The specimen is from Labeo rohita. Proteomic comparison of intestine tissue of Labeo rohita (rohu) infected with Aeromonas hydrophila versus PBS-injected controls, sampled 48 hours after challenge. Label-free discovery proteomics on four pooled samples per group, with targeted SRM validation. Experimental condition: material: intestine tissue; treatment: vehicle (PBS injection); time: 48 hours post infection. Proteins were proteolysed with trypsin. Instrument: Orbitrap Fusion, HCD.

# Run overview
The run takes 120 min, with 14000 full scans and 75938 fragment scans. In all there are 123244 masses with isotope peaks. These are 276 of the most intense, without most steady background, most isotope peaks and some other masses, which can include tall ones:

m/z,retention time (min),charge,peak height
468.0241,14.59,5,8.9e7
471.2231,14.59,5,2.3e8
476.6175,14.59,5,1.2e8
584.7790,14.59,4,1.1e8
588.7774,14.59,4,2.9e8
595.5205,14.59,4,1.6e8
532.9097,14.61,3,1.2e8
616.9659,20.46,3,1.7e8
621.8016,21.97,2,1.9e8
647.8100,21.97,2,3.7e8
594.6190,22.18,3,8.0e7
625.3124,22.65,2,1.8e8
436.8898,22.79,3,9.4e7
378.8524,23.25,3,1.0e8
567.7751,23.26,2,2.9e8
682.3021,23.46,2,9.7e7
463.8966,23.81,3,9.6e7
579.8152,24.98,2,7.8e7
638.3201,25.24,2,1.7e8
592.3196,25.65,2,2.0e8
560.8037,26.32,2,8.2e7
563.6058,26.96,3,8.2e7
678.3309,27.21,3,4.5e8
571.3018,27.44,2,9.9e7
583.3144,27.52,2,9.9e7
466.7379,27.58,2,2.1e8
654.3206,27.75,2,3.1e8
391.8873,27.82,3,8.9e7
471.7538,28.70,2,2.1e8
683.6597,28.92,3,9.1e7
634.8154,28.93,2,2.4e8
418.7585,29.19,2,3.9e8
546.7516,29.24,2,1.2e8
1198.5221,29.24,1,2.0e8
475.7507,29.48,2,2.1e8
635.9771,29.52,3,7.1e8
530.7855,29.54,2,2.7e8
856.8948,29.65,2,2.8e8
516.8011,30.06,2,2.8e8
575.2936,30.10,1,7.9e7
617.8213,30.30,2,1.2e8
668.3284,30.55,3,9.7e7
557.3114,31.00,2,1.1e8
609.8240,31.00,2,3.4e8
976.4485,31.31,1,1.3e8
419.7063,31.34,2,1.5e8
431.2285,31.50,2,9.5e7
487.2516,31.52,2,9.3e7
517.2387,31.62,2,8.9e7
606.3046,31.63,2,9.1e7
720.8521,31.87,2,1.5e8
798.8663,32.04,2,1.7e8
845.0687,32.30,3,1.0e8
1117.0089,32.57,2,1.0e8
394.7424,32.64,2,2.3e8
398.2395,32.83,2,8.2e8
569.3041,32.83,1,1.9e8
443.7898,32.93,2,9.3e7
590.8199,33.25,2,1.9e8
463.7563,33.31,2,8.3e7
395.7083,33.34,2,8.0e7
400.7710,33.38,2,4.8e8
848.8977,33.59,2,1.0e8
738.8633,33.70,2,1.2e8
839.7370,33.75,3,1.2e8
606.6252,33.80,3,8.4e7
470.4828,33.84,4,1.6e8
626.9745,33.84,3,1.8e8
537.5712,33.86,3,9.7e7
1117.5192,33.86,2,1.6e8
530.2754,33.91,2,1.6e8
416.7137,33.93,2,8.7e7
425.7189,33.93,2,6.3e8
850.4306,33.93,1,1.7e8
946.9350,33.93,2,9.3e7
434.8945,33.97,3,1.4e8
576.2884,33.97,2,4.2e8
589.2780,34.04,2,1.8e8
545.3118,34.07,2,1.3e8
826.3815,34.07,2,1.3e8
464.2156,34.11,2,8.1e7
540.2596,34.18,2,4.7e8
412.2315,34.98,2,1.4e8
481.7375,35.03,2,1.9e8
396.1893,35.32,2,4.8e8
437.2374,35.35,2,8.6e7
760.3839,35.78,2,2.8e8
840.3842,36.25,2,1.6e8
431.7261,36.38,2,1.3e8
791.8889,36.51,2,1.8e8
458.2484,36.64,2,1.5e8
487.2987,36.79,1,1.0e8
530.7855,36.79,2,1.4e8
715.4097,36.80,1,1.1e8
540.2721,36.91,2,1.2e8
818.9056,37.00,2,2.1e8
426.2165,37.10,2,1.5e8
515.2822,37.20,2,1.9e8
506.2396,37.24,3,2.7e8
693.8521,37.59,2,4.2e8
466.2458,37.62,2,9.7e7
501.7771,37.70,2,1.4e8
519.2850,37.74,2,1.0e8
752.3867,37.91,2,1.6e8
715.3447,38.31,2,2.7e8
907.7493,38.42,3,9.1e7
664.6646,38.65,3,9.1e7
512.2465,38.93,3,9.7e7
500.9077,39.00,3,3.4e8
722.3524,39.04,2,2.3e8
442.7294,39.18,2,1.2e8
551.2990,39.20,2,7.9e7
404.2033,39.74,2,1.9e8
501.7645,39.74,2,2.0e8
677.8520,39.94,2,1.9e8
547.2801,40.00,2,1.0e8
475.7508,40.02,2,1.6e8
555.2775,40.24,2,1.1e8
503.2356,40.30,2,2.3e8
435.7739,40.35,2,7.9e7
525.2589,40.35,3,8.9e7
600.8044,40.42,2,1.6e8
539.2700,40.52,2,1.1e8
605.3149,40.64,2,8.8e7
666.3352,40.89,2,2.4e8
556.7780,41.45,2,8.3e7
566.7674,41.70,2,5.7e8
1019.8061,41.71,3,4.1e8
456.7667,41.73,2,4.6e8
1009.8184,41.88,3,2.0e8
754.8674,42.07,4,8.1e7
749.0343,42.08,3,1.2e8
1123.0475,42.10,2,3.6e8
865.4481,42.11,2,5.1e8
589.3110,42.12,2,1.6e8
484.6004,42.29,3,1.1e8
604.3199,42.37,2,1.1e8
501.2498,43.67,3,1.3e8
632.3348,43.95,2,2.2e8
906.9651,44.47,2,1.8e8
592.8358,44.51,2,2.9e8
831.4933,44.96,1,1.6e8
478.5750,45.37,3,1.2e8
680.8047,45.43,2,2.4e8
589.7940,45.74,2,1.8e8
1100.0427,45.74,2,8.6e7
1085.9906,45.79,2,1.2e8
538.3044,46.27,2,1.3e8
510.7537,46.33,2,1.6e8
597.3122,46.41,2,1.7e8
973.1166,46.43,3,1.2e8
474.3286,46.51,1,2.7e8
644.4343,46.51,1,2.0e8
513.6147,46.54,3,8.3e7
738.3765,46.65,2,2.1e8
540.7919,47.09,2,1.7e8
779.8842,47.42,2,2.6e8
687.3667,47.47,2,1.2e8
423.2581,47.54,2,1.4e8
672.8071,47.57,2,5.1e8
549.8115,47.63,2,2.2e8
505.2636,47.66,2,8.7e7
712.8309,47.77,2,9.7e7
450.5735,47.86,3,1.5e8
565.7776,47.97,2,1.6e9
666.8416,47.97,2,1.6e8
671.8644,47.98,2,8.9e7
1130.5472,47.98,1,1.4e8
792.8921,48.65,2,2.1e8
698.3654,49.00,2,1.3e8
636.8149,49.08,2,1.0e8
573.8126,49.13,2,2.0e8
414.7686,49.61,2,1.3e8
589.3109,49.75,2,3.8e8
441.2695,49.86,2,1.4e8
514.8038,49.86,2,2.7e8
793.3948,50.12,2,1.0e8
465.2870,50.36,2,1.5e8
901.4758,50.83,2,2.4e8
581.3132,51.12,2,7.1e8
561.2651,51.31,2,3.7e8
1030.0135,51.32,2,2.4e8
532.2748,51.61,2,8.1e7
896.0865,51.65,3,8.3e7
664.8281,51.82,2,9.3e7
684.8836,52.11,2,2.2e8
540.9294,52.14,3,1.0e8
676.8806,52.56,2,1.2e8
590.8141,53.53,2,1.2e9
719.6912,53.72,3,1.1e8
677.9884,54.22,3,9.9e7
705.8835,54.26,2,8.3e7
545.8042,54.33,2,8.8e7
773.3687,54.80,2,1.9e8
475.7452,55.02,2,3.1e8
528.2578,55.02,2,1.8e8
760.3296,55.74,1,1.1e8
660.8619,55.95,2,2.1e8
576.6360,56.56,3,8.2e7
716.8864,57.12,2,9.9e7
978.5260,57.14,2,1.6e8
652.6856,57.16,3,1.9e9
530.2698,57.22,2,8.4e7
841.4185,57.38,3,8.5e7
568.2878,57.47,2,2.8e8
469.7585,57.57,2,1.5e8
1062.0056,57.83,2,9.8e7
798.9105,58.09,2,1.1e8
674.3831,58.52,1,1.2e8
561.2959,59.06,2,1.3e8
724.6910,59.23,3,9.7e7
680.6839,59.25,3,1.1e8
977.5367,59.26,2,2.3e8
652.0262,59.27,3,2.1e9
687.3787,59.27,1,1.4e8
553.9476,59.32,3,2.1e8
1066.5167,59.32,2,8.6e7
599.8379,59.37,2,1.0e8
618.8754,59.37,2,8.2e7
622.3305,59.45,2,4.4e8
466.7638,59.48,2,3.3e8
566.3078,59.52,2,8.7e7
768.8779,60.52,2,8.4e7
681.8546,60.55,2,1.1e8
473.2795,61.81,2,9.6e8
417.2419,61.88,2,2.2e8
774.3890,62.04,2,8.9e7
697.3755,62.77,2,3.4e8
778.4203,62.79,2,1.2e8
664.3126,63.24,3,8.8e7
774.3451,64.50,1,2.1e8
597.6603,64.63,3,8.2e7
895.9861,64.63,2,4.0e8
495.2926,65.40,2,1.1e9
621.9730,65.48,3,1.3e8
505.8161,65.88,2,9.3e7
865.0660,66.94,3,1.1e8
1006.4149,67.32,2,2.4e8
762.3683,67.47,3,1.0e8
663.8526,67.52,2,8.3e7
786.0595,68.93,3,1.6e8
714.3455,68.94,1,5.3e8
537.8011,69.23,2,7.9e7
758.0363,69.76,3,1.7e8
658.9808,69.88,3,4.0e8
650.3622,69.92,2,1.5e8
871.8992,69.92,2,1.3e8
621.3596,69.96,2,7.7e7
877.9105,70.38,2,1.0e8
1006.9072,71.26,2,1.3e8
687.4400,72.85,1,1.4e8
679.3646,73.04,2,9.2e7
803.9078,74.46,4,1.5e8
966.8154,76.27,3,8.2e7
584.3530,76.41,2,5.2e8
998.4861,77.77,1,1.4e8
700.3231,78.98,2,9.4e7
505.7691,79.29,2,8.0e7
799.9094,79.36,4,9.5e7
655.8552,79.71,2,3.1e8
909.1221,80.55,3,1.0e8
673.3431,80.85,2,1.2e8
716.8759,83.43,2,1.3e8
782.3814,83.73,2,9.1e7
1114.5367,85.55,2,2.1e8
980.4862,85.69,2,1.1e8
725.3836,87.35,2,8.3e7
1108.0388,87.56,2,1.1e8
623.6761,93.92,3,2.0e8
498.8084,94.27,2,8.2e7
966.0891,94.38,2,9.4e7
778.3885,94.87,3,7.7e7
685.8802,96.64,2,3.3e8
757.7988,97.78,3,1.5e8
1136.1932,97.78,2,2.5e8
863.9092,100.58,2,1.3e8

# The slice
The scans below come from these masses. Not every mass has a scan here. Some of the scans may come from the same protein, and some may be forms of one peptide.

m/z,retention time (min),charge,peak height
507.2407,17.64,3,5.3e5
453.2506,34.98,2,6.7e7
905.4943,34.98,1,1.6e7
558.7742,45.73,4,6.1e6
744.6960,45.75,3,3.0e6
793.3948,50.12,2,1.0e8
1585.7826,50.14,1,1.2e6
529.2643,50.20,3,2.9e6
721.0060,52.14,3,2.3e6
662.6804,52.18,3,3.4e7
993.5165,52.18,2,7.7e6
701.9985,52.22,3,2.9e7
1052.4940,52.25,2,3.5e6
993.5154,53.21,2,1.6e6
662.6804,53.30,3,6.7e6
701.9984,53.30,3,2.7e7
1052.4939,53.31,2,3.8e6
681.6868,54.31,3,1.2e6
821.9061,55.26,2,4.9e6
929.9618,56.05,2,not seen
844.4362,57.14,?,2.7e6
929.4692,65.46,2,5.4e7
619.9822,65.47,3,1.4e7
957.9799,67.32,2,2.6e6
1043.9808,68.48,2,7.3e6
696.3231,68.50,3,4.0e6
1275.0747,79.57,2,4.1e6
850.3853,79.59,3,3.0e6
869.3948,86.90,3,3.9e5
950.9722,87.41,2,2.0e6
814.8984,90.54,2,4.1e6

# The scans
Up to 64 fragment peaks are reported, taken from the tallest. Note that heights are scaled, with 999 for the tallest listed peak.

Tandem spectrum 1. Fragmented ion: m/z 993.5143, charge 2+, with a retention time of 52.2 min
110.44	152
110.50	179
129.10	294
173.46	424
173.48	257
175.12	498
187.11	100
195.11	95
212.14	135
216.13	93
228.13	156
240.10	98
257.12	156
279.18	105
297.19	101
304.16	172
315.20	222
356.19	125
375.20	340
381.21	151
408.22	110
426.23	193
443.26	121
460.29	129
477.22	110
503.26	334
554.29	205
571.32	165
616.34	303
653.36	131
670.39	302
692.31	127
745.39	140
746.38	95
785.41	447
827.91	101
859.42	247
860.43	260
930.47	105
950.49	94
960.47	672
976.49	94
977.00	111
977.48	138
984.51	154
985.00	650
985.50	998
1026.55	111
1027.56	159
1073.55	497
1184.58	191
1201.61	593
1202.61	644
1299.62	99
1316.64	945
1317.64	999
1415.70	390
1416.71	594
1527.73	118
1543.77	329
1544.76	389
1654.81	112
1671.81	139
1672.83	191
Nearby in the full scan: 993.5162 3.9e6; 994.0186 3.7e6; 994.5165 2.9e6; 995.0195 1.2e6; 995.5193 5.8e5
Match: KSVQQVDQLTNELQAER (very strong, 99%)
Protein: Myosin-11-like isoform X1 (ROHU_015601, A0A498NNZ3)
Explained peaks:
175.12  y1
187.11  internal SV
216.13  b2
228.13  internal VQ
257.12  internal QQ
297.19  b3-H2O
304.16  y2
315.20  b3
356.19  internal VQQ
375.20  y3
426.23  b4-NH3
443.26  b4
503.26  y4
554.29  b5-NH3
571.32  b5
616.34  y5
653.36  b6-NH3
670.39  b6
745.39  y6
785.41  b7
859.42  y7
860.43  y7 isotope
960.47  y8
984.51  prec-H2O^2+
985.00  prec-NH3^2+
985.50  prec-NH3^2+ isotope
1026.55  b9
1073.55  y9
1184.58  y10-NH3
1201.61  y10
1202.61  y10 isotope
1316.64  y11
1317.64  y11 isotope
1415.70  y12
1416.71  y12 isotope
1543.77  y13
1544.76  y13 isotope

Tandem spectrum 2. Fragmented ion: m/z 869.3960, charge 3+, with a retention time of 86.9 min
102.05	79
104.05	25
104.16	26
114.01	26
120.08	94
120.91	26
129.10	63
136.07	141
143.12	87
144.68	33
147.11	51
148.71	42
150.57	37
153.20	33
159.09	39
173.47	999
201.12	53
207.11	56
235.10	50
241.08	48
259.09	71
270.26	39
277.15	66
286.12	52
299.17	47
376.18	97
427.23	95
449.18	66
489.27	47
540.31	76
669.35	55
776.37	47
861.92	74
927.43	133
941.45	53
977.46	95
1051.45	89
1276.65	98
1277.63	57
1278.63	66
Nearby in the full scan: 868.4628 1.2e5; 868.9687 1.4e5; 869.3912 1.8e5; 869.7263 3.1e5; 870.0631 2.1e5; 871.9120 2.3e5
Match: (cam)-IQQLEEELEEEQGNMEMINDK (weak, 40%)
Protein: Myosin-11-like isoform X1 (ROHU_015601, A0A498NNZ3), if the peptide is right
Explained peaks:
102.05  immonium E
104.05  immonium M
129.10  y1-H2O
143.12  a1
147.11  y1
299.17  b2
376.18  y3
427.23  b3
489.27  y4
540.31  b4
669.35  b5
927.43  b7
1051.45  y9

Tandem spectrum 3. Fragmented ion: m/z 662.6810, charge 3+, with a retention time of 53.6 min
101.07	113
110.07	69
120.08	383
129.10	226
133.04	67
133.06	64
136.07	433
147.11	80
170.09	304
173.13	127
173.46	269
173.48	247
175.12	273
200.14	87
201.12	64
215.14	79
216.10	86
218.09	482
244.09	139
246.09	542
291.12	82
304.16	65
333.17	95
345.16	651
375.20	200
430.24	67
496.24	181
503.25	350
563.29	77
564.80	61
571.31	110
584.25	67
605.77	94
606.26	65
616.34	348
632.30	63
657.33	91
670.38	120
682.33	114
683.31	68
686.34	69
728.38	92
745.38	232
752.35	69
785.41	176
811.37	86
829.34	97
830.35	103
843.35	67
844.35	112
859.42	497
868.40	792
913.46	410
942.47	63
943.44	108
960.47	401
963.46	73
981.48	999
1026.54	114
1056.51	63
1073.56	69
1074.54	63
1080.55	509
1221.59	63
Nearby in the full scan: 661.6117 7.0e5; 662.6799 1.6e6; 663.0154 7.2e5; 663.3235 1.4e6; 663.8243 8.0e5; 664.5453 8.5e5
The same neutral mass as scan 1, in a different charge state. Recurring here: that scan's y2, y3, y4, y5, y6, y7, y8 and y9.
Match: KSVQQVDQLTNELQAER (very strong, 99%)
Protein: Myosin-11-like isoform X1 (ROHU_015601, A0A498NNZ3)
Explained peaks:
101.07  immonium Q
175.12  y1
304.16  y2
375.20  y3
503.25  y4
571.31  b5
616.34  y5
670.38  b6
745.38  y6
785.41  b7
859.42  y7
913.46  b8
942.47  y8-H2O
943.44  y8-NH3
960.47  y8
1026.54  b9
1056.51  y9-NH3
1073.56  y9
Probable co-eluting peptide: NMVIGESVYGEK (2+), giving y1 147.11, b2 246.09, y3 333.17, b3 345.16, y4 496.24, y6 682.33, y8 868.40, y9 981.48, y10 1080.55

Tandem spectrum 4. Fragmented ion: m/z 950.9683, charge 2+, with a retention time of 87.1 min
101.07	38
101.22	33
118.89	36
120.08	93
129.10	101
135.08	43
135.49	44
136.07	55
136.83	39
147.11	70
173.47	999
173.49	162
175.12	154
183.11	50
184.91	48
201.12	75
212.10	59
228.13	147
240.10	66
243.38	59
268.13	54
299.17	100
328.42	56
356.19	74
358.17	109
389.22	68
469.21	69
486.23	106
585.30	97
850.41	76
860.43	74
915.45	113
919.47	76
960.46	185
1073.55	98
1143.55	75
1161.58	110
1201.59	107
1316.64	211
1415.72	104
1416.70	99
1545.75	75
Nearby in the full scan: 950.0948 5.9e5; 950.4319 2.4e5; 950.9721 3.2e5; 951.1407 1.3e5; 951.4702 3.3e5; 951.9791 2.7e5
Match: (carb)-SVQQVDQLTNELQAER (very weak, 35%)
Protein: Myosin-11-like isoform X1 (ROHU_015601, A0A498NNZ3), if the peptide is right
Explained peaks:
101.07  immonium Q
175.12  y1
212.10  b2-H2O
358.17  b3
486.23  b4
585.30  b5
960.46  y8
1073.55  y9
1316.64  y11
1415.72  y12

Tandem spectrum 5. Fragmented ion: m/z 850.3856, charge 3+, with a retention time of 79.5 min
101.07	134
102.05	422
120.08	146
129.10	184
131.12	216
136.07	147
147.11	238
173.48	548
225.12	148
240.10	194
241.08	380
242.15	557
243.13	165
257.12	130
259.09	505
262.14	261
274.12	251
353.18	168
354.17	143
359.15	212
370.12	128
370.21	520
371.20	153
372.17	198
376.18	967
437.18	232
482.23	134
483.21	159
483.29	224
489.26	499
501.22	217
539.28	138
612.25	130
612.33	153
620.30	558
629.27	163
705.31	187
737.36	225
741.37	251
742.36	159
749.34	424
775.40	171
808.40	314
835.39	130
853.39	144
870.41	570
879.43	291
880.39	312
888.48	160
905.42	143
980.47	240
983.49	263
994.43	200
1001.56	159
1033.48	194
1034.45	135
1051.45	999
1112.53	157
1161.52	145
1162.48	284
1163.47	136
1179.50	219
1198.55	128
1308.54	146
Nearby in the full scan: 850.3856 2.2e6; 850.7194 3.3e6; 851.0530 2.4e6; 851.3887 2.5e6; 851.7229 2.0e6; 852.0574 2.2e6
Match: IQQLEEELEEEQGNMEMINDK (very strong, 99%)
Protein: Myosin-11-like isoform X1 (ROHU_015601, A0A498NNZ3)
Explained peaks:
101.07  immonium Q
102.05  immonium E
129.10  y1-H2O
147.11  y1
225.12  b2-NH3
241.08  internal EE-H2O
242.15  b2
243.13  internal LE
257.12  internal QQ
259.09  internal EE
262.14  y2
353.18  b3-NH3
354.17  internal LEE-H2O
359.15  y3-NH3
370.21  b3
372.17  internal LEE
376.18  y3
483.29  b4
489.26  y4
501.22  internal LEEE
612.33  b5
620.30  y5
741.37  b6
749.34  y6
853.39  b7-NH3
870.41  b7
880.39  y7
983.49  b8
994.43  y8
1051.45  y9
1112.53  b9
1162.48  y10-NH3
1179.50  y10
1308.54  y11

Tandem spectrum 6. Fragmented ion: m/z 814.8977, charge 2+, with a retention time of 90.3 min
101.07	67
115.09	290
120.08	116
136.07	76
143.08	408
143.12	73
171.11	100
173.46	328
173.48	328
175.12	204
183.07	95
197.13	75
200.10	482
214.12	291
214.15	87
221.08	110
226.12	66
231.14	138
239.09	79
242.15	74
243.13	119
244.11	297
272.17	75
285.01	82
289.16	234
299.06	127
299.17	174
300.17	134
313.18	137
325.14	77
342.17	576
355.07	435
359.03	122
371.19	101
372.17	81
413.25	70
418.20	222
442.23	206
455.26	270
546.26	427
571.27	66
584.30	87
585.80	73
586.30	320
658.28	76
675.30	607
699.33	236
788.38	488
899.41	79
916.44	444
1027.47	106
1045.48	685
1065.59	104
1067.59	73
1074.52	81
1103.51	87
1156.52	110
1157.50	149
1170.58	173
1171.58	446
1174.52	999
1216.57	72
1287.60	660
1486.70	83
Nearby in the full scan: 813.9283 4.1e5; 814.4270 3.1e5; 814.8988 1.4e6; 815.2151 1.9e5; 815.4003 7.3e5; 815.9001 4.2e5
Match: (carb)-VAQLEEQLEQENR (strong, 90%)
Protein: Myosin-11-like isoform X1 (ROHU_015601, A0A498NNZ3)
Explained peaks:
101.07  immonium Q
115.09  a1
143.08  b1
175.12  y1
200.10  internal AQ
214.12  b2
214.15  internal QL-CO
242.15  internal QL
243.13  internal LE
289.16  y2
313.18  internal AQL
325.14  b3-NH3
342.17  b3
371.19  internal QLE
372.17  internal LEE
418.20  y3
442.23  internal AQLE
455.26  b4
546.26  y4
584.30  b5
658.28  y5-NH3
675.30  y5
699.33  y11-H2O^2+
788.38  y6
899.41  y7-NH3
916.44  y7
1027.47  y8-H2O
1045.48  y8
1156.52  y9-H2O
1157.50  y9-NH3
1174.52  y9
1287.60  y10
1486.70  y12

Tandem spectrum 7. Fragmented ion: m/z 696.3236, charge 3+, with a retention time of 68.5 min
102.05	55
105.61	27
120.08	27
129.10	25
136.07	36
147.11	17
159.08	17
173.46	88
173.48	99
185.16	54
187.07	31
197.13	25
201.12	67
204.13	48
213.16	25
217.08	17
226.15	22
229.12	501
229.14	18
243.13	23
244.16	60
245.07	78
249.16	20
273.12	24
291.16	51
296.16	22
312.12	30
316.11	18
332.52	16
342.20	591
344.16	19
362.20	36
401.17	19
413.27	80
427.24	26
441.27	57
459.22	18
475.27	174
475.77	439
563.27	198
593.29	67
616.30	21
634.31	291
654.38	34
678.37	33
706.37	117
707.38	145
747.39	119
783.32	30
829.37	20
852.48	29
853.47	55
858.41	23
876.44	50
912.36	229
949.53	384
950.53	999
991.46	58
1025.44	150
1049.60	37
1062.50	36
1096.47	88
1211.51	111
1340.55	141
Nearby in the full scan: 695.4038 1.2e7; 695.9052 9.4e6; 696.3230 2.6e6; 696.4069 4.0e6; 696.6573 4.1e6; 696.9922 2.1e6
Match: (pyro)-QAEAERDELADELASNASGK (very strong, 99%)
Protein: Myosin-11-like isoform X1 (ROHU_015601, A0A498NNZ3)
Explained peaks:
102.05  immonium E
129.10  y1-H2O
147.11  y1
204.13  y2
273.12  internal ASN
291.16  y3
312.12  b3
316.11  internal ADE
362.20  y4
563.27  y6
616.30  y7-H2O
634.31  y7
747.39  y8
783.32  b7
876.44  y9
912.36  b8
991.46  y10
1025.44  b9
1062.50  y11
1096.47  b10
1211.51  b11
1340.55  b12

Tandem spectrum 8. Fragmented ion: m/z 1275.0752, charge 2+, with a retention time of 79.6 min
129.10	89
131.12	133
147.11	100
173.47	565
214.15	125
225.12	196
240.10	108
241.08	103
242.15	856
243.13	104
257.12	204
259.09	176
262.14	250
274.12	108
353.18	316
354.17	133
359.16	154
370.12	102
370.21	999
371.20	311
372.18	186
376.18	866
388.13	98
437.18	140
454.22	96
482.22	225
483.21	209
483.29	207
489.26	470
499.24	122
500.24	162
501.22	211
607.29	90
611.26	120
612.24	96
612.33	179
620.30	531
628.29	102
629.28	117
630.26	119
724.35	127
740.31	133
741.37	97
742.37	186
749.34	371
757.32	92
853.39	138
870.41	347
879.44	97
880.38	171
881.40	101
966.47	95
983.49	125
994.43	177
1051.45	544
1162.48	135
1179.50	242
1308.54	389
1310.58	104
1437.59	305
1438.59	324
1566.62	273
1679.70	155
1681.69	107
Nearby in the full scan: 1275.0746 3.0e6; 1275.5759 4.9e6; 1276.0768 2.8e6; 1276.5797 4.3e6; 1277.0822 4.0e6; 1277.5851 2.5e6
The same neutral mass as scan 5, in a different charge state and at about the same time. The peaks in common include scan 5's y4, y5, y6, y7, y8, y9, y10 and y11.
Match: IQQLEEELEEEQGNMEMINDK (very strong, 99%)
Protein: Myosin-11-like isoform X1 (ROHU_015601, A0A498NNZ3)
Explained peaks:
129.10  y1-H2O
147.11  y1
214.15  a2
225.12  b2-NH3
241.08  internal EE-H2O
242.15  b2
257.12  internal QQ
259.09  internal EE
262.14  y2
353.18  b3-NH3
354.17  internal LEE-H2O
359.16  y3-NH3
370.12  internal EEE-H2O
370.21  b3
372.18  internal LEE
376.18  y3
388.13  internal EEE
483.29  b4
489.26  y4
499.24  internal QQLE
612.33  b5
620.30  y5
724.35  b6-NH3
741.37  b6
749.34  y6
853.39  b7-NH3
870.41  b7
880.38  y7
966.47  b8-NH3
983.49  b8
994.43  y8
1051.45  y9
1162.48  y10-NH3
1179.50  y10
1308.54  y11
1437.59  y12
1438.59  y12 isotope
1566.62  y13
1679.70  y14

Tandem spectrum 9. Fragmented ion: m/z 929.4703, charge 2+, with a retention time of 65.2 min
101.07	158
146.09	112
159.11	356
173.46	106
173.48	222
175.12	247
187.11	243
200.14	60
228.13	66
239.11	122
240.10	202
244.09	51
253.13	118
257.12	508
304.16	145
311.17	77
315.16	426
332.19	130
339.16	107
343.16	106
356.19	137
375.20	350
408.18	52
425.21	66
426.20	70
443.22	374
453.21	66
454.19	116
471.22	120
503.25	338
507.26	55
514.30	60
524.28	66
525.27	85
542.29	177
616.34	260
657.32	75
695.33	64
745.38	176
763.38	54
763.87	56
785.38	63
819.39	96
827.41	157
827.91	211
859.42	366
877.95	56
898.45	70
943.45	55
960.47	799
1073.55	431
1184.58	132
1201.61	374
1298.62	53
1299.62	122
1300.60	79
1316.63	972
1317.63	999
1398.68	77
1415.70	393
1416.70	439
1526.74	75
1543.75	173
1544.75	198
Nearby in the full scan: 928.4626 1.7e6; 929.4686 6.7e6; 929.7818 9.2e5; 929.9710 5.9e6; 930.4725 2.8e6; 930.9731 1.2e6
Relative to scan 1, this peptide measures about 128.09 Da lighter. The peaks in common include that scan's y6, y7, y8, y9, y10, y11, y12 and y13. Shifted by that mass: that scan's b4 to 315.16 (b3 here), b5 to 443.22 (b4 here), b6 to 542.29 (b5 here), b7 to 657.32 (b6 here), b9 to 898.45 (b8 here).
Match: SVQQVDQLTNELQAER (very strong, 99%)
Protein: Myosin-11-like isoform X1 (ROHU_015601, A0A498NNZ3)
Explained peaks:
101.07  immonium Q
159.11  a2
175.12  y1
187.11  b2
200.14  internal VQ-CO
228.13  internal VQ
244.09  internal DQ
257.12  internal QQ
304.16  y2
315.16  b3
343.16  internal QVD
356.19  internal VQQ
375.20  y3
425.21  b4-H2O
426.20  b4-NH3
443.22  b4
471.22  internal QQVD
503.25  y4
514.30  a5
524.28  b5-H2O
525.27  b5-NH3
542.29  b5
616.34  y5
657.32  b6
745.38  y6
763.38  y13-H2O^2+
763.87  y13-NH3^2+
785.38  b7
827.41  y14-H2O^2+
827.91  y14-NH3^2+
859.42  y7
898.45  b8
943.45  y8-NH3
960.47  y8
1073.55  y9
1184.58  y10-NH3
1201.61  y10
1298.62  y11-H2O
1299.62  y11-NH3
1316.63  y11
1317.63  y11 isotope
1398.68  y12-NH3
1415.70  y12
1416.70  y12 isotope
1526.74  y13-NH3
1543.75  y13
1544.75  y13 isotope

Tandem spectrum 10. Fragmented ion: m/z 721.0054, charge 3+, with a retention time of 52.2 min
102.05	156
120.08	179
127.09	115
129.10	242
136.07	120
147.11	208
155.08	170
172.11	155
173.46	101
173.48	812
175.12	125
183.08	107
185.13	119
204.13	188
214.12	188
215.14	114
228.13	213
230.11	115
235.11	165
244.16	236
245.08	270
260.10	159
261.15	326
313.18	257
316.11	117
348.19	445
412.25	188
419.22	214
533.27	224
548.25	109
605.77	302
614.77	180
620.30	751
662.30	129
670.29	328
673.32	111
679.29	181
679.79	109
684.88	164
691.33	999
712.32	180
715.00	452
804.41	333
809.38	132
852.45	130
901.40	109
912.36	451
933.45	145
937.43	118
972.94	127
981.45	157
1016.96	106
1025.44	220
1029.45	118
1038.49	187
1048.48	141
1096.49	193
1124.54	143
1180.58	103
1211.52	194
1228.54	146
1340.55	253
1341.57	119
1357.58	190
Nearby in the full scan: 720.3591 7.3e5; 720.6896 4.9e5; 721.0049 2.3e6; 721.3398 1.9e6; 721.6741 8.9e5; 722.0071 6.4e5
Match: unidentified

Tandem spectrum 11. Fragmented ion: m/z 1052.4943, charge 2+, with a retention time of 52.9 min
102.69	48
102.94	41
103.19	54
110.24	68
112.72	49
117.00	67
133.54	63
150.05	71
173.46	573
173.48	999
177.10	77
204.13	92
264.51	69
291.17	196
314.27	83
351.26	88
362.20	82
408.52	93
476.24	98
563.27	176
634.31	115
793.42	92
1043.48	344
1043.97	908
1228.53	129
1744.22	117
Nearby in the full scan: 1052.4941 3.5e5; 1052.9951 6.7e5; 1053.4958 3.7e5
Against scan 7, this peptide measures about 17.03 Da heavier. Shared peaks include that scan's y2, y3, y4, y6 and y7. Shifted by that mass: scan 7's b11 to 1228.53.
Match: QAEAERDELADELASNASGK (strong, 90%)
Protein: Myosin-11-like isoform X1 (ROHU_015601, A0A498NNZ3)
Explained peaks:
204.13  y2
291.17  y3
362.20  y4
476.24  y5
563.27  y6
634.31  y7
1043.48  prec-H2O^2+
1043.97  prec-NH3^2+
1228.53  b11

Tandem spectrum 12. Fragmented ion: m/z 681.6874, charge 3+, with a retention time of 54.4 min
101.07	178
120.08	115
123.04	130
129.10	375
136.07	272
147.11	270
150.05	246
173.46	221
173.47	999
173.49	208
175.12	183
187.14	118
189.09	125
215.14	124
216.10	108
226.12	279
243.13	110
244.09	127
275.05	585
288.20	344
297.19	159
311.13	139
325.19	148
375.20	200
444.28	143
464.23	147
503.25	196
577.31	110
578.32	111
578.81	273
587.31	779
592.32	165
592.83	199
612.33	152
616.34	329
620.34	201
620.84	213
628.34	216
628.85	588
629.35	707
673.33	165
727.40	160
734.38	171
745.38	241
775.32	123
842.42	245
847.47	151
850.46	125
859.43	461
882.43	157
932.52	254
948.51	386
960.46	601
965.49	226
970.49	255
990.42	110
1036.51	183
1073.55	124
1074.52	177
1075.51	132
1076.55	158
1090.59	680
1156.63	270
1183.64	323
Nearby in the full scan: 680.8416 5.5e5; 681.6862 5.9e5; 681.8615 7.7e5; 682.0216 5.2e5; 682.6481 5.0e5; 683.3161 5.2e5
Match: none found

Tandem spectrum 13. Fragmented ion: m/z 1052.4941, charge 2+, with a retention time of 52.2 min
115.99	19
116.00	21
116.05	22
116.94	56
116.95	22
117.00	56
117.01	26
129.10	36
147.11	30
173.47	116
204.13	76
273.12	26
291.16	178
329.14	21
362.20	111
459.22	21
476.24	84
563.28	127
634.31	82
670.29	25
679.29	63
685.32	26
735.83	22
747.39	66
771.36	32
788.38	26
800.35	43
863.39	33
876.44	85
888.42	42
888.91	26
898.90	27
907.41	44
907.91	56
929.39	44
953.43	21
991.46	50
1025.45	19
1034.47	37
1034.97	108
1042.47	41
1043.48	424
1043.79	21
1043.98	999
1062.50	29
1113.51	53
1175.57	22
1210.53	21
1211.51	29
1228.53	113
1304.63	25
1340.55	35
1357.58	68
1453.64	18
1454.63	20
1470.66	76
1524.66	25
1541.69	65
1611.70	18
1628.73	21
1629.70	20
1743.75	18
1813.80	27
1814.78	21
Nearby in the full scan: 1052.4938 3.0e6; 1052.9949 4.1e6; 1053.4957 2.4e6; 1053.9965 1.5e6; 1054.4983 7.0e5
The same precursor as scan 11. Recurring here: scan 11's b11, y2, y3, y4, y5, y6 and y7.
Match: QAEAERDELADELASNASGK (very strong, 99%)
Protein: Myosin-11-like isoform X1 (ROHU_015601, A0A498NNZ3)
Explained peaks:
129.10  y1-H2O
147.11  y1
204.13  y2
273.12  internal ASN
291.16  y3
329.14  b3
362.20  y4
459.22  y5-NH3
476.24  y5
563.28  y6
634.31  y7
670.29  b12-H2O^2+
679.29  b12^2+
685.32  b6
735.83  b13^2+
747.39  y8
771.36  b14^2+
788.38  y15^2+
800.35  b7
876.44  y9
888.42  y17^2+
898.90  b17-NH3^2+
907.41  b17^2+
907.91  b17^2+ isotope
929.39  b8
991.46  y10
1025.45  b9-NH3
1042.47  b9
1043.48  prec-H2O^2+
1043.98  prec-NH3^2+
1062.50  y11
1113.51  b10
1175.57  y12
1210.53  b11-H2O
1211.51  b11-NH3
1228.53  b11
1304.63  y13
1340.55  b12-NH3
1357.58  b12
1453.64  b13-NH3
1454.63  b13-NH3 isotope
1470.66  b13
1524.66  b14-NH3
1541.69  b14
1611.70  b15-NH3
1628.73  b15
1813.80  b17

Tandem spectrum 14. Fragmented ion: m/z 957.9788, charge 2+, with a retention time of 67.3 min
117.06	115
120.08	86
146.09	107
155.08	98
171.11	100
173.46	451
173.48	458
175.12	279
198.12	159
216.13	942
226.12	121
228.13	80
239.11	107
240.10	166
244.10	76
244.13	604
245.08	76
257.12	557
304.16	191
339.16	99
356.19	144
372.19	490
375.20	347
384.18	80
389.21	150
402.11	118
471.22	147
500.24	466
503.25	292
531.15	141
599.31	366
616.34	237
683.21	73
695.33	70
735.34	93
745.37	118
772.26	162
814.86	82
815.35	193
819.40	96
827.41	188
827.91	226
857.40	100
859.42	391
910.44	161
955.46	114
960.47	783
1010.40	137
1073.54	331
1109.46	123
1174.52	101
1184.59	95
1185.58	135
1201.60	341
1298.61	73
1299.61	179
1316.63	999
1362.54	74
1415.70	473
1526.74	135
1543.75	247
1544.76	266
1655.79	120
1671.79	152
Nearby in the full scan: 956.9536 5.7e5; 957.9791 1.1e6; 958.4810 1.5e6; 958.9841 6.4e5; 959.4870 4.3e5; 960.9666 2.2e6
Compared with scan 9, this peptide measures about 57.02 Da heavier. The peaks in common include scan 9's y6, y7, y8, y9, y10, y11, y12 and y13. Moved by the same mass: that scan's b2 to 244.13, b3 to 372.19, b4 to 500.24, b5 to 599.31.
Match: (cam)-SVQQVDQLTNELQAER (moderate, 75%)
Protein: Myosin-11-like isoform X1 (ROHU_015601, A0A498NNZ3), if the peptide is right
Explained peaks:
117.06  a1
175.12  y1
216.13  a2
226.12  b2-H2O
228.13  internal VQ
244.13  b2
257.12  internal QQ
304.16  y2
356.19  internal VQQ
372.19  b3
375.20  y3
471.22  internal QQVD
500.24  b4
503.25  y4
599.31  b5
616.34  y5
745.37  y6
827.41  y14-H2O^2+
827.91  y14-NH3^2+
859.42  y7
960.47  y8
1073.54  y9
1184.59  y10-NH3
1185.58  y10-NH3 isotope
1201.60  y10
1299.61  b11
1316.63  y11
1415.70  y12
1526.74  y13-NH3
1543.75  y13
1544.76  y13 isotope

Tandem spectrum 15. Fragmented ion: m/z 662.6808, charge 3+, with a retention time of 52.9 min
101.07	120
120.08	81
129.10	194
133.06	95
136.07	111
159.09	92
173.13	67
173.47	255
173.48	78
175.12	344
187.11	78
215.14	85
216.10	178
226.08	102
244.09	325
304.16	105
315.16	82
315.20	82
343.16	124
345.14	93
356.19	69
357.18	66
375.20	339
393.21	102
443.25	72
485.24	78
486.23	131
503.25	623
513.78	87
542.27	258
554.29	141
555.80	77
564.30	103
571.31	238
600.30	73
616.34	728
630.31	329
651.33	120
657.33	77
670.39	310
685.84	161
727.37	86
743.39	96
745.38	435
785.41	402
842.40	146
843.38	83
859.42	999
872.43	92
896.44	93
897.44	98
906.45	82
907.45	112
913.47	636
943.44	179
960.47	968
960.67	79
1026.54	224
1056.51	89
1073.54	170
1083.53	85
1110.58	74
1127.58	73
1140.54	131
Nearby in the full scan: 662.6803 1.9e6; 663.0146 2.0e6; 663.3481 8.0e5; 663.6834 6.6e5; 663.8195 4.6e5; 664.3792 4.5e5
Same precursor as scan 3. Recurring here: scan 3's y2, y3, y4, y5, y6, y7, y8 and y9.
Match: KSVQQVDQLTNELQAER (very strong, 99%)
Protein: Myosin-11-like isoform X1 (ROHU_015601, A0A498NNZ3)
Explained peaks:
101.07  immonium Q
175.12  y1
187.11  internal SV
215.14  internal LT
216.10  internal TN
244.09  internal DQ
304.16  y2
315.16  internal SVQ
315.20  b3
343.16  internal QVD
345.14  internal TNE
356.19  internal VQQ
357.18  internal DQL
375.20  y3
393.21  b7^2+
443.25  b4
485.24  y4-H2O
486.23  y4-NH3
503.25  y4
513.78  b9^2+
554.29  b5-NH3
555.80  b10-NH3^2+
564.30  b10^2+
571.31  b5
616.34  y5
670.39  b6
685.84  b12^2+
727.37  y6-H2O
745.38  y6
785.41  b7
842.40  y7-NH3
859.42  y7
896.44  b8-NH3
897.44  b16-H2O^2+
906.45  b16^2+
913.47  b8
943.44  y8-NH3
960.47  y8
1026.54  b9
1056.51  y9-NH3
1073.54  y9
1110.58  b10-NH3
1127.58  b10

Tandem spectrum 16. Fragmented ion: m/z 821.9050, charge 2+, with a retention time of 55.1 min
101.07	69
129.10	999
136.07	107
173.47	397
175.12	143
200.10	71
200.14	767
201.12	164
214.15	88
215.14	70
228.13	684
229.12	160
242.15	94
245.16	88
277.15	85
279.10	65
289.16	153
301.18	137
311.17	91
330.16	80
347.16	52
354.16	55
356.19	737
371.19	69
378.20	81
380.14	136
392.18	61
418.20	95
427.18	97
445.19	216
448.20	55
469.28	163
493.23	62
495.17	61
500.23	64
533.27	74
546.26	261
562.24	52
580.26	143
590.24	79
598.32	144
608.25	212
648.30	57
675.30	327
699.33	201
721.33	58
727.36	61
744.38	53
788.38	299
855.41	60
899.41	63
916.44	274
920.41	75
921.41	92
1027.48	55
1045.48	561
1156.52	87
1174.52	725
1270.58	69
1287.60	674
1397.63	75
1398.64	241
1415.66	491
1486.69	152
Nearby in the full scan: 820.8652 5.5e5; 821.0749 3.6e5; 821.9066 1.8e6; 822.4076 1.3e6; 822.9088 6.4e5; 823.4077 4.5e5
Relative to scan 6, this peptide measures about 14.01 Da heavier. The peaks in common include scan 6's y4, y5, y6, y7, y8, y9, y10 and y12. Moved by the same mass: scan 6's b2 to 228.13, b3 to 356.19, b4 to 469.28, b5 to 598.32.
Match: (cam)-VAQLEEQLEQENR (strong, 90%)
Protein: Myosin-11-like isoform X1 (ROHU_015601, A0A498NNZ3)
Explained peaks:
101.07  immonium Q
129.10  a1
175.12  y1
200.10  internal AQ
200.14  a2
214.15  internal QL-CO
228.13  b2
242.15  internal QL
289.16  y2
356.19  b3
371.19  internal QLE
418.20  y3
469.28  b4
500.23  internal QLEE
546.26  y4
598.32  b5
675.30  y5
699.33  y11-H2O^2+
727.36  b6
788.38  y6
855.41  b7
899.41  y7-NH3
916.44  y7
1027.48  y8-H2O
1045.48  y8
1156.52  y9-H2O
1174.52  y9
1270.58  y10-NH3
1287.60  y10
1398.64  y11-NH3
1415.66  y11
1486.69  y12

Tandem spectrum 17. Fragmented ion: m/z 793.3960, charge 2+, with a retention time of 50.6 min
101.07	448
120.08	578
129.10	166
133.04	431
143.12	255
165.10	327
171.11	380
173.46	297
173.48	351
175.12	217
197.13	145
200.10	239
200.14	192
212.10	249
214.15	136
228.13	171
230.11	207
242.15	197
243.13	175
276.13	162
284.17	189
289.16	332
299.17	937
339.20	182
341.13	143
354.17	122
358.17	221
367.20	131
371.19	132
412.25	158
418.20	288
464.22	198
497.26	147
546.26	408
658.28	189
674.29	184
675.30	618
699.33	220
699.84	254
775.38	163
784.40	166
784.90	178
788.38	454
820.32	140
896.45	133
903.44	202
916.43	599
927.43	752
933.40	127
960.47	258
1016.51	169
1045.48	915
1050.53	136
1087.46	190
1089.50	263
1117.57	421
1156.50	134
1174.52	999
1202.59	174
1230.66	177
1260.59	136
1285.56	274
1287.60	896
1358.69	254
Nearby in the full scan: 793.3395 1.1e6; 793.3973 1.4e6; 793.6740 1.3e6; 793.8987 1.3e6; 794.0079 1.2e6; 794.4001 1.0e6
Against scan 16, this peptide measures about 57.02 Da lighter. Shared peaks include scan 16's y3, y4, y5, y6, y7, y8, y9 and y10. Shifted by that mass: that scan's b2 to 171.11, b3 to 299.17, b4 to 412.25.
Match: VAQLEEQLEQENR (very strong, 99%)
Protein: Myosin-11-like isoform X1 (ROHU_015601, A0A498NNZ3)
Explained peaks:
101.07  immonium Q
143.12  a2
171.11  b2
175.12  y1
200.10  internal AQ
214.15  internal QL-CO
242.15  internal QL
243.13  internal LE
289.16  y2
299.17  b3
371.19  internal QLE
412.25  b4
418.20  y3
546.26  y4
658.28  y5-NH3
675.30  y5
699.33  y11-H2O^2+
699.84  y11-H2O^2+ isotope
788.38  y6
916.43  y7
1045.48  y8
1156.50  y9-H2O
1174.52  y9
1287.60  y10

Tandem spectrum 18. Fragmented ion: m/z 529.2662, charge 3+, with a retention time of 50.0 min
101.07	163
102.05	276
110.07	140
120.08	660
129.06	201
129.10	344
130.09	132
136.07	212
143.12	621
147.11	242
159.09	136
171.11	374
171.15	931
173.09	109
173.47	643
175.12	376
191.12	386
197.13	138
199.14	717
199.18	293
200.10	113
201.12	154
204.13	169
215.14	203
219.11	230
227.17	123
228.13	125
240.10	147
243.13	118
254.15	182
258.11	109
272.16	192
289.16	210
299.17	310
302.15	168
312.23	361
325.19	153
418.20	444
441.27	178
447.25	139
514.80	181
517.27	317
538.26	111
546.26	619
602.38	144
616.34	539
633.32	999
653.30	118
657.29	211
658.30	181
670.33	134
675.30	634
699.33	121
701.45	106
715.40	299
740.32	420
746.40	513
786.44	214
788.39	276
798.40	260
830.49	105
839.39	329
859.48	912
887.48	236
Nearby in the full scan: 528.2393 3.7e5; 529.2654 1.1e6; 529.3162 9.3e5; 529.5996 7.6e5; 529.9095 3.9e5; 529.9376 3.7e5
Same neutral mass as scan 17, at another charge. The peaks in common include that scan's b2, b3, y1, y2, y3, y4, y5 and y6.
Match: VAQLEEQLEQENR (very strong, 99%)
Protein: Myosin-11-like isoform X1 (ROHU_015601, A0A498NNZ3)
Explained peaks:
101.07  immonium Q
102.05  immonium E
143.12  a2
171.11  b2
175.12  y1
289.16  y2
299.17  b3
418.20  y3
546.26  y4
657.29  y5-H2O
670.33  b6
675.30  y5
699.33  y11-H2O^2+
788.39  y6
798.40  b7

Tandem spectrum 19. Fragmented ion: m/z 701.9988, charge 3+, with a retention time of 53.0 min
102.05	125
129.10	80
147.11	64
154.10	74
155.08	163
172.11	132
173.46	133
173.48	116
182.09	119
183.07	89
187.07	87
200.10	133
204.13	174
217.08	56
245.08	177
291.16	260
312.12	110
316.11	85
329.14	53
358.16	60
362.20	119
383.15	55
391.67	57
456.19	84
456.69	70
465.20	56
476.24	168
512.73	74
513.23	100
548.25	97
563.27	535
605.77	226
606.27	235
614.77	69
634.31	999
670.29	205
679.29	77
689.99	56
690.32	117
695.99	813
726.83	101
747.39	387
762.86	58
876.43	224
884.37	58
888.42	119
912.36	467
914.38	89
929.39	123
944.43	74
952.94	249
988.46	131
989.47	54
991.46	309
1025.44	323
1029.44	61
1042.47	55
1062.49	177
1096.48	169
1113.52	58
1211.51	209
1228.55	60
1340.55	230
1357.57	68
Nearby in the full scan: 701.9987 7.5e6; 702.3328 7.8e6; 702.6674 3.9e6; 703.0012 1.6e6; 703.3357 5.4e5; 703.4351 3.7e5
Same neutral mass as scan 11, in a different charge state and at about the same time. Shared peaks include that scan's y2, y3, y4, y5, y6 and y7.
Match: QAEAERDELADELASNASGK (very strong, 99%)
Protein: Myosin-11-like isoform X1 (ROHU_015601, A0A498NNZ3)
Explained peaks:
102.05  immonium E
129.10  y1-H2O
147.11  y1
172.11  a2
182.09  b2-H2O
183.07  b2-NH3
187.07  internal AD
200.10  b2
204.13  y2
217.08  internal DE-CO
245.08  internal DE
291.16  y3
312.12  b3-NH3
316.11  internal ADE
329.14  b3
358.16  internal DEL
362.20  y4
383.15  b4-NH3
391.67  b7-H2O^2+
456.19  b8-H2O^2+
456.69  b8-NH3^2+
465.20  b8^2+
476.24  y5
512.73  b9-H2O^2+
513.23  b9-NH3^2+
548.25  b10-H2O^2+
563.27  y6
605.77  b11-H2O^2+
606.27  b11-H2O^2+ isotope
614.77  b11^2+
634.31  y7
670.29  b12-H2O^2+
679.29  b12^2+
695.99  prec-H2O^3+
726.83  b13-H2O^2+
747.39  y8
876.43  y9
888.42  y17^2+
912.36  b8-NH3
929.39  b8
944.43  y18-NH3^2+
952.94  y18^2+
988.46  y19^2+
991.46  y10
1025.44  b9-NH3
1042.47  b9
1062.49  y11
1096.48  b10-NH3
1113.52  b10
1211.51  b11-NH3
1340.55  b12-NH3
1357.57  b12

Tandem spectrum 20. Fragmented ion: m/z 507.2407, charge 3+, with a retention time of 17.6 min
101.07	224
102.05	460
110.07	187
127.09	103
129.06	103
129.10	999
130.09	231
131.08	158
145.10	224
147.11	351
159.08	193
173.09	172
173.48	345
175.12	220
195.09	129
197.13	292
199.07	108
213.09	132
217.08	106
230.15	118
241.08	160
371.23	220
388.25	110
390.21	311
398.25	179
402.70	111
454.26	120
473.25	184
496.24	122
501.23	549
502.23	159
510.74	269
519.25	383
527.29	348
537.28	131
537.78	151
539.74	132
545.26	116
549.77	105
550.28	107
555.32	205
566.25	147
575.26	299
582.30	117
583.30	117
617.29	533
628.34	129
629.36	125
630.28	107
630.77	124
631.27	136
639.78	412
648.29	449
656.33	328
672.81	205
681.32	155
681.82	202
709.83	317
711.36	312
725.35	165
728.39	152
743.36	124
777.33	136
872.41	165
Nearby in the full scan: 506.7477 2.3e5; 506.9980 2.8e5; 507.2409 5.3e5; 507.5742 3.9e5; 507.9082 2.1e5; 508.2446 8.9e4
Match: RQLEESEEESQR (strong, 90%)
Protein: Myosin-11-like isoform X1 (ROHU_015601, A0A498NNZ3)
Explained peaks:
101.07  immonium Q
102.05  immonium E
175.12  y1
390.21  y3
398.25  b3
501.23  b8^2+
502.23  y4-NH3
519.25  y4
527.29  b4
628.34  a5
630.28  y5-H2O
631.27  y5-NH3
648.29  y5
656.33  b5
725.35  b6-H2O
743.36  b6
777.33  y6
872.41  b7

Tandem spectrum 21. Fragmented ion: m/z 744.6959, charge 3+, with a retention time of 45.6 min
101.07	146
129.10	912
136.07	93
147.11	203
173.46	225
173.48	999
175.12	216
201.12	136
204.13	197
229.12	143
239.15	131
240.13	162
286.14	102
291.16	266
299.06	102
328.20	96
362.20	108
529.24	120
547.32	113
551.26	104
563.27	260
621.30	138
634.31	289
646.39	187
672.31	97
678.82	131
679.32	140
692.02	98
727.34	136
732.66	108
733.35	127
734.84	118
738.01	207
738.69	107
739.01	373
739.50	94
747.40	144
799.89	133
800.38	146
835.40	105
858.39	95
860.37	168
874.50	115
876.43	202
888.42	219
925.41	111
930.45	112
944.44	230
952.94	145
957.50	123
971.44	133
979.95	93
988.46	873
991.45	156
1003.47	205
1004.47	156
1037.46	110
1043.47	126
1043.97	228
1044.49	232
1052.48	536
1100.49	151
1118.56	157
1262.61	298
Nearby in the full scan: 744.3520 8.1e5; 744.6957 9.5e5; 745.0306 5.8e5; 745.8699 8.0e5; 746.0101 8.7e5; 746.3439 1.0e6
Relative to scan 19, the neutral mass is about 128.09 Da heavier. The peaks in common include scan 19's y6, y7, y8, y9, y10, y17^2+, y18^2+ and y19^2+. Shifted by that mass, divided by the ion's charge: scan 19's b2 to 328.20 (b3 here), b8^2+ to 529.24 (b9^2+ here), b11^2+ to 678.82 (b12^2+ here).
Match: KQAEAERDELADELASNASGK (very strong, 99%)
Protein: Myosin-11-like isoform X1 (ROHU_015601, A0A498NNZ3)
Explained peaks:
101.07  immonium Q
129.10  y1-H2O
147.11  y1
204.13  y2
239.15  b2-H2O
240.13  b2-NH3
291.16  y3
328.20  b3
362.20  y4
529.24  b9^2+
563.27  y6
621.30  b11^2+
634.31  y7
678.82  b12^2+
679.32  b12^2+ isotope
738.69  prec-H2O^3+
739.01  prec-NH3^3+
747.40  y8
799.89  b14^2+
800.38  b14^2+ isotope
835.40  b15^2+
876.43  y9
888.42  y17^2+
944.44  y18-NH3^2+
952.94  y18^2+
971.44  b18^2+
979.95  y19-NH3^2+
988.46  y19^2+
991.45  y10
1043.47  b20^2+
1043.97  y20-NH3^2+
1044.49  y11-H2O
1052.48  y20^2+

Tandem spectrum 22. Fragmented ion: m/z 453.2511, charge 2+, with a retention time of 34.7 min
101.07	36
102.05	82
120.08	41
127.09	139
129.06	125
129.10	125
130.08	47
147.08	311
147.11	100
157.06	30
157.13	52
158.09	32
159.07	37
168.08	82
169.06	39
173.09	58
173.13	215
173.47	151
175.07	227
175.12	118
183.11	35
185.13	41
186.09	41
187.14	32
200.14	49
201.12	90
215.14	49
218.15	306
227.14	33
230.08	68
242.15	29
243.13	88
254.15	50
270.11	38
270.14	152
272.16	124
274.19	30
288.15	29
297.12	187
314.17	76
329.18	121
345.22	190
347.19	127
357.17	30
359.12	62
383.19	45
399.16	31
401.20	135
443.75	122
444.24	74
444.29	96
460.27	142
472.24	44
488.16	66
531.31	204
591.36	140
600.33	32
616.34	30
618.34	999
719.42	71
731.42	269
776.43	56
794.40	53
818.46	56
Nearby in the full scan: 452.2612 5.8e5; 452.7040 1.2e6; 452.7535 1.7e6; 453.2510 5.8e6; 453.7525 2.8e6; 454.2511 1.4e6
Match: SSISALEAK (very strong, 99%)
Protein: Myosin-11-like isoform X1 (ROHU_015601, A0A498NNZ3)
Explained peaks:
102.05  immonium E
129.10  y1-H2O
130.08  y1-NH3
147.08  a2
147.11  y1
157.06  b2-H2O
157.13  internal AL-CO
159.07  internal SA
175.07  b2
185.13  internal AL
200.14  y2-H2O
201.12  y2-NH3
215.14  internal LE-CO
218.15  y2
243.13  internal LE
254.15  internal ISA-H2O
270.14  b3-H2O
272.16  internal ISA
288.15  b3
314.17  internal ALE
329.18  y3-H2O
347.19  y3
357.17  b4-H2O
401.20  internal SALE
444.24  prec-H2O^2+
460.27  y4
531.31  y5
600.33  y6-H2O
618.34  y6
731.42  y7
818.46  y8

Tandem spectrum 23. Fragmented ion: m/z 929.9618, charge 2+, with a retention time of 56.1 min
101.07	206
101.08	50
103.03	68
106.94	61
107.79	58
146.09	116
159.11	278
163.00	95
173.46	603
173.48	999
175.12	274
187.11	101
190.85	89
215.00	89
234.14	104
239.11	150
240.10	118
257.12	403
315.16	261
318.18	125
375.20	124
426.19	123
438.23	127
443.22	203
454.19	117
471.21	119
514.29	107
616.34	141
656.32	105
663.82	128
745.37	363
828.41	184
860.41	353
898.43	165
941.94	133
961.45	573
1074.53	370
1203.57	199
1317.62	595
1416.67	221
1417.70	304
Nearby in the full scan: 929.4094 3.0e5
Relative to scan 9, the neutral mass is about 0.98 Da heavier. The peaks in common include that scan's b2, b3, b4, y1, y3, y5 and y6. Shifted by that mass: scan 9's y7 to 860.41, y8 to 961.45, y9 to 1074.53, y11 to 1317.62, y12 to 1416.67.
Match: SVQQVDQLTN(deam)ELQAER (very strong, 99%)
Protein: Myosin-11-like isoform X1 (ROHU_015601, A0A498NNZ3)
Explained peaks:
101.07  immonium Q
159.11  a2
175.12  y1
187.11  b2
257.12  internal QQ
315.16  b3
375.20  y3
426.19  b4-NH3
443.22  b4
471.21  internal QQVD
616.34  y5
745.37  y6
828.41  y14-NH3^2+
860.41  y7
961.45  y8
1074.53  y9
1317.62  y11
1416.67  y12

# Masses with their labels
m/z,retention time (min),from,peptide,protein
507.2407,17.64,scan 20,RQLEESEEESQR,Myosin-11-like isoform X1 (A0A498NNZ3)
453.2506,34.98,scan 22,SSISALEAK,Myosin-11-like isoform X1 (A0A498NNZ3)
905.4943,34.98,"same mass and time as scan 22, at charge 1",SSISALEAK,Myosin-11-like isoform X1 (A0A498NNZ3)
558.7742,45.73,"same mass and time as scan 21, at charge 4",KQAEAERDELADELASNASGK,Myosin-11-like isoform X1 (A0A498NNZ3)
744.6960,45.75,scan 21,KQAEAERDELADELASNASGK,Myosin-11-like isoform X1 (A0A498NNZ3)
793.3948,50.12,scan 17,VAQLEEQLEQENR,Myosin-11-like isoform X1 (A0A498NNZ3)
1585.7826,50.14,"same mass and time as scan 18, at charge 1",VAQLEEQLEQENR,Myosin-11-like isoform X1 (A0A498NNZ3)
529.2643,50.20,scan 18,VAQLEEQLEQENR,Myosin-11-like isoform X1 (A0A498NNZ3)
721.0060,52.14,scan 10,not assigned,-
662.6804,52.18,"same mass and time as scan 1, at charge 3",KSVQQVDQLTNELQAER,Myosin-11-like isoform X1 (A0A498NNZ3)
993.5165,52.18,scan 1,KSVQQVDQLTNELQAER,Myosin-11-like isoform X1 (A0A498NNZ3)
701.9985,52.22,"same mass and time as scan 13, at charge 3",QAEAERDELADELASNASGK,Myosin-11-like isoform X1 (A0A498NNZ3)
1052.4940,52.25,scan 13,QAEAERDELADELASNASGK,Myosin-11-like isoform X1 (A0A498NNZ3)
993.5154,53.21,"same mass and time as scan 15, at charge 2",KSVQQVDQLTNELQAER,Myosin-11-like isoform X1 (A0A498NNZ3)
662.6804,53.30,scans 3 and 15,KSVQQVDQLTNELQAER,Myosin-11-like isoform X1 (A0A498NNZ3)
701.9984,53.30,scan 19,QAEAERDELADELASNASGK,Myosin-11-like isoform X1 (A0A498NNZ3)
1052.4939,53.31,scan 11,QAEAERDELADELASNASGK,Myosin-11-like isoform X1 (A0A498NNZ3)
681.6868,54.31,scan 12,not assigned,-
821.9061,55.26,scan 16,(cam)-VAQLEEQLEQENR,Myosin-11-like isoform X1 (A0A498NNZ3)
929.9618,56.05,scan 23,SVQQVDQLTN(deam)ELQAER,Myosin-11-like isoform X1 (A0A498NNZ3)
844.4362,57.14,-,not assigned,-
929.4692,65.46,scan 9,SVQQVDQLTNELQAER,Myosin-11-like isoform X1 (A0A498NNZ3)
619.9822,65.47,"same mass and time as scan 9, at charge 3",SVQQVDQLTNELQAER,Myosin-11-like isoform X1 (A0A498NNZ3)
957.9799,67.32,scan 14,(cam)-SVQQVDQLTNELQAER (uncertain),"Myosin-11-like isoform X1 (A0A498NNZ3), if the peptide is right"
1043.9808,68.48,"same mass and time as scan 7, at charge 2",(pyro)-QAEAERDELADELASNASGK,Myosin-11-like isoform X1 (A0A498NNZ3)
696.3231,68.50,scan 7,(pyro)-QAEAERDELADELASNASGK,Myosin-11-like isoform X1 (A0A498NNZ3)
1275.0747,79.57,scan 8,IQQLEEELEEEQGNMEMINDK,Myosin-11-like isoform X1 (A0A498NNZ3)
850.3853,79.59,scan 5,IQQLEEELEEEQGNMEMINDK,Myosin-11-like isoform X1 (A0A498NNZ3)
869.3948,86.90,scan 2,(cam)-IQQLEEELEEEQGNMEMINDK (only a guess),"Myosin-11-like isoform X1 (A0A498NNZ3), if the peptide is right"
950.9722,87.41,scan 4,(carb)-SVQQVDQLTNELQAER (only a guess),"Myosin-11-like isoform X1 (A0A498NNZ3), if the peptide is right"
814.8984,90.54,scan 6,(carb)-VAQLEEQLEQENR,Myosin-11-like isoform X1 (A0A498NNZ3)

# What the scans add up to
- Scans 1, 3, 5, 6, 7, 8, 9, 11, 13, 15, 16, 17, 18, 19, 20, 21, 22 and 23: 8 peptides of Myosin-11-like isoform X1 (ROHU_015601, A0A498NNZ3). These scans cover residues 1580-1600, 1614-1634, 1637-1653, 1690-1711 and 1725-1736 of its 1816 residues. Scans 2, 4 and 14 may belong here too.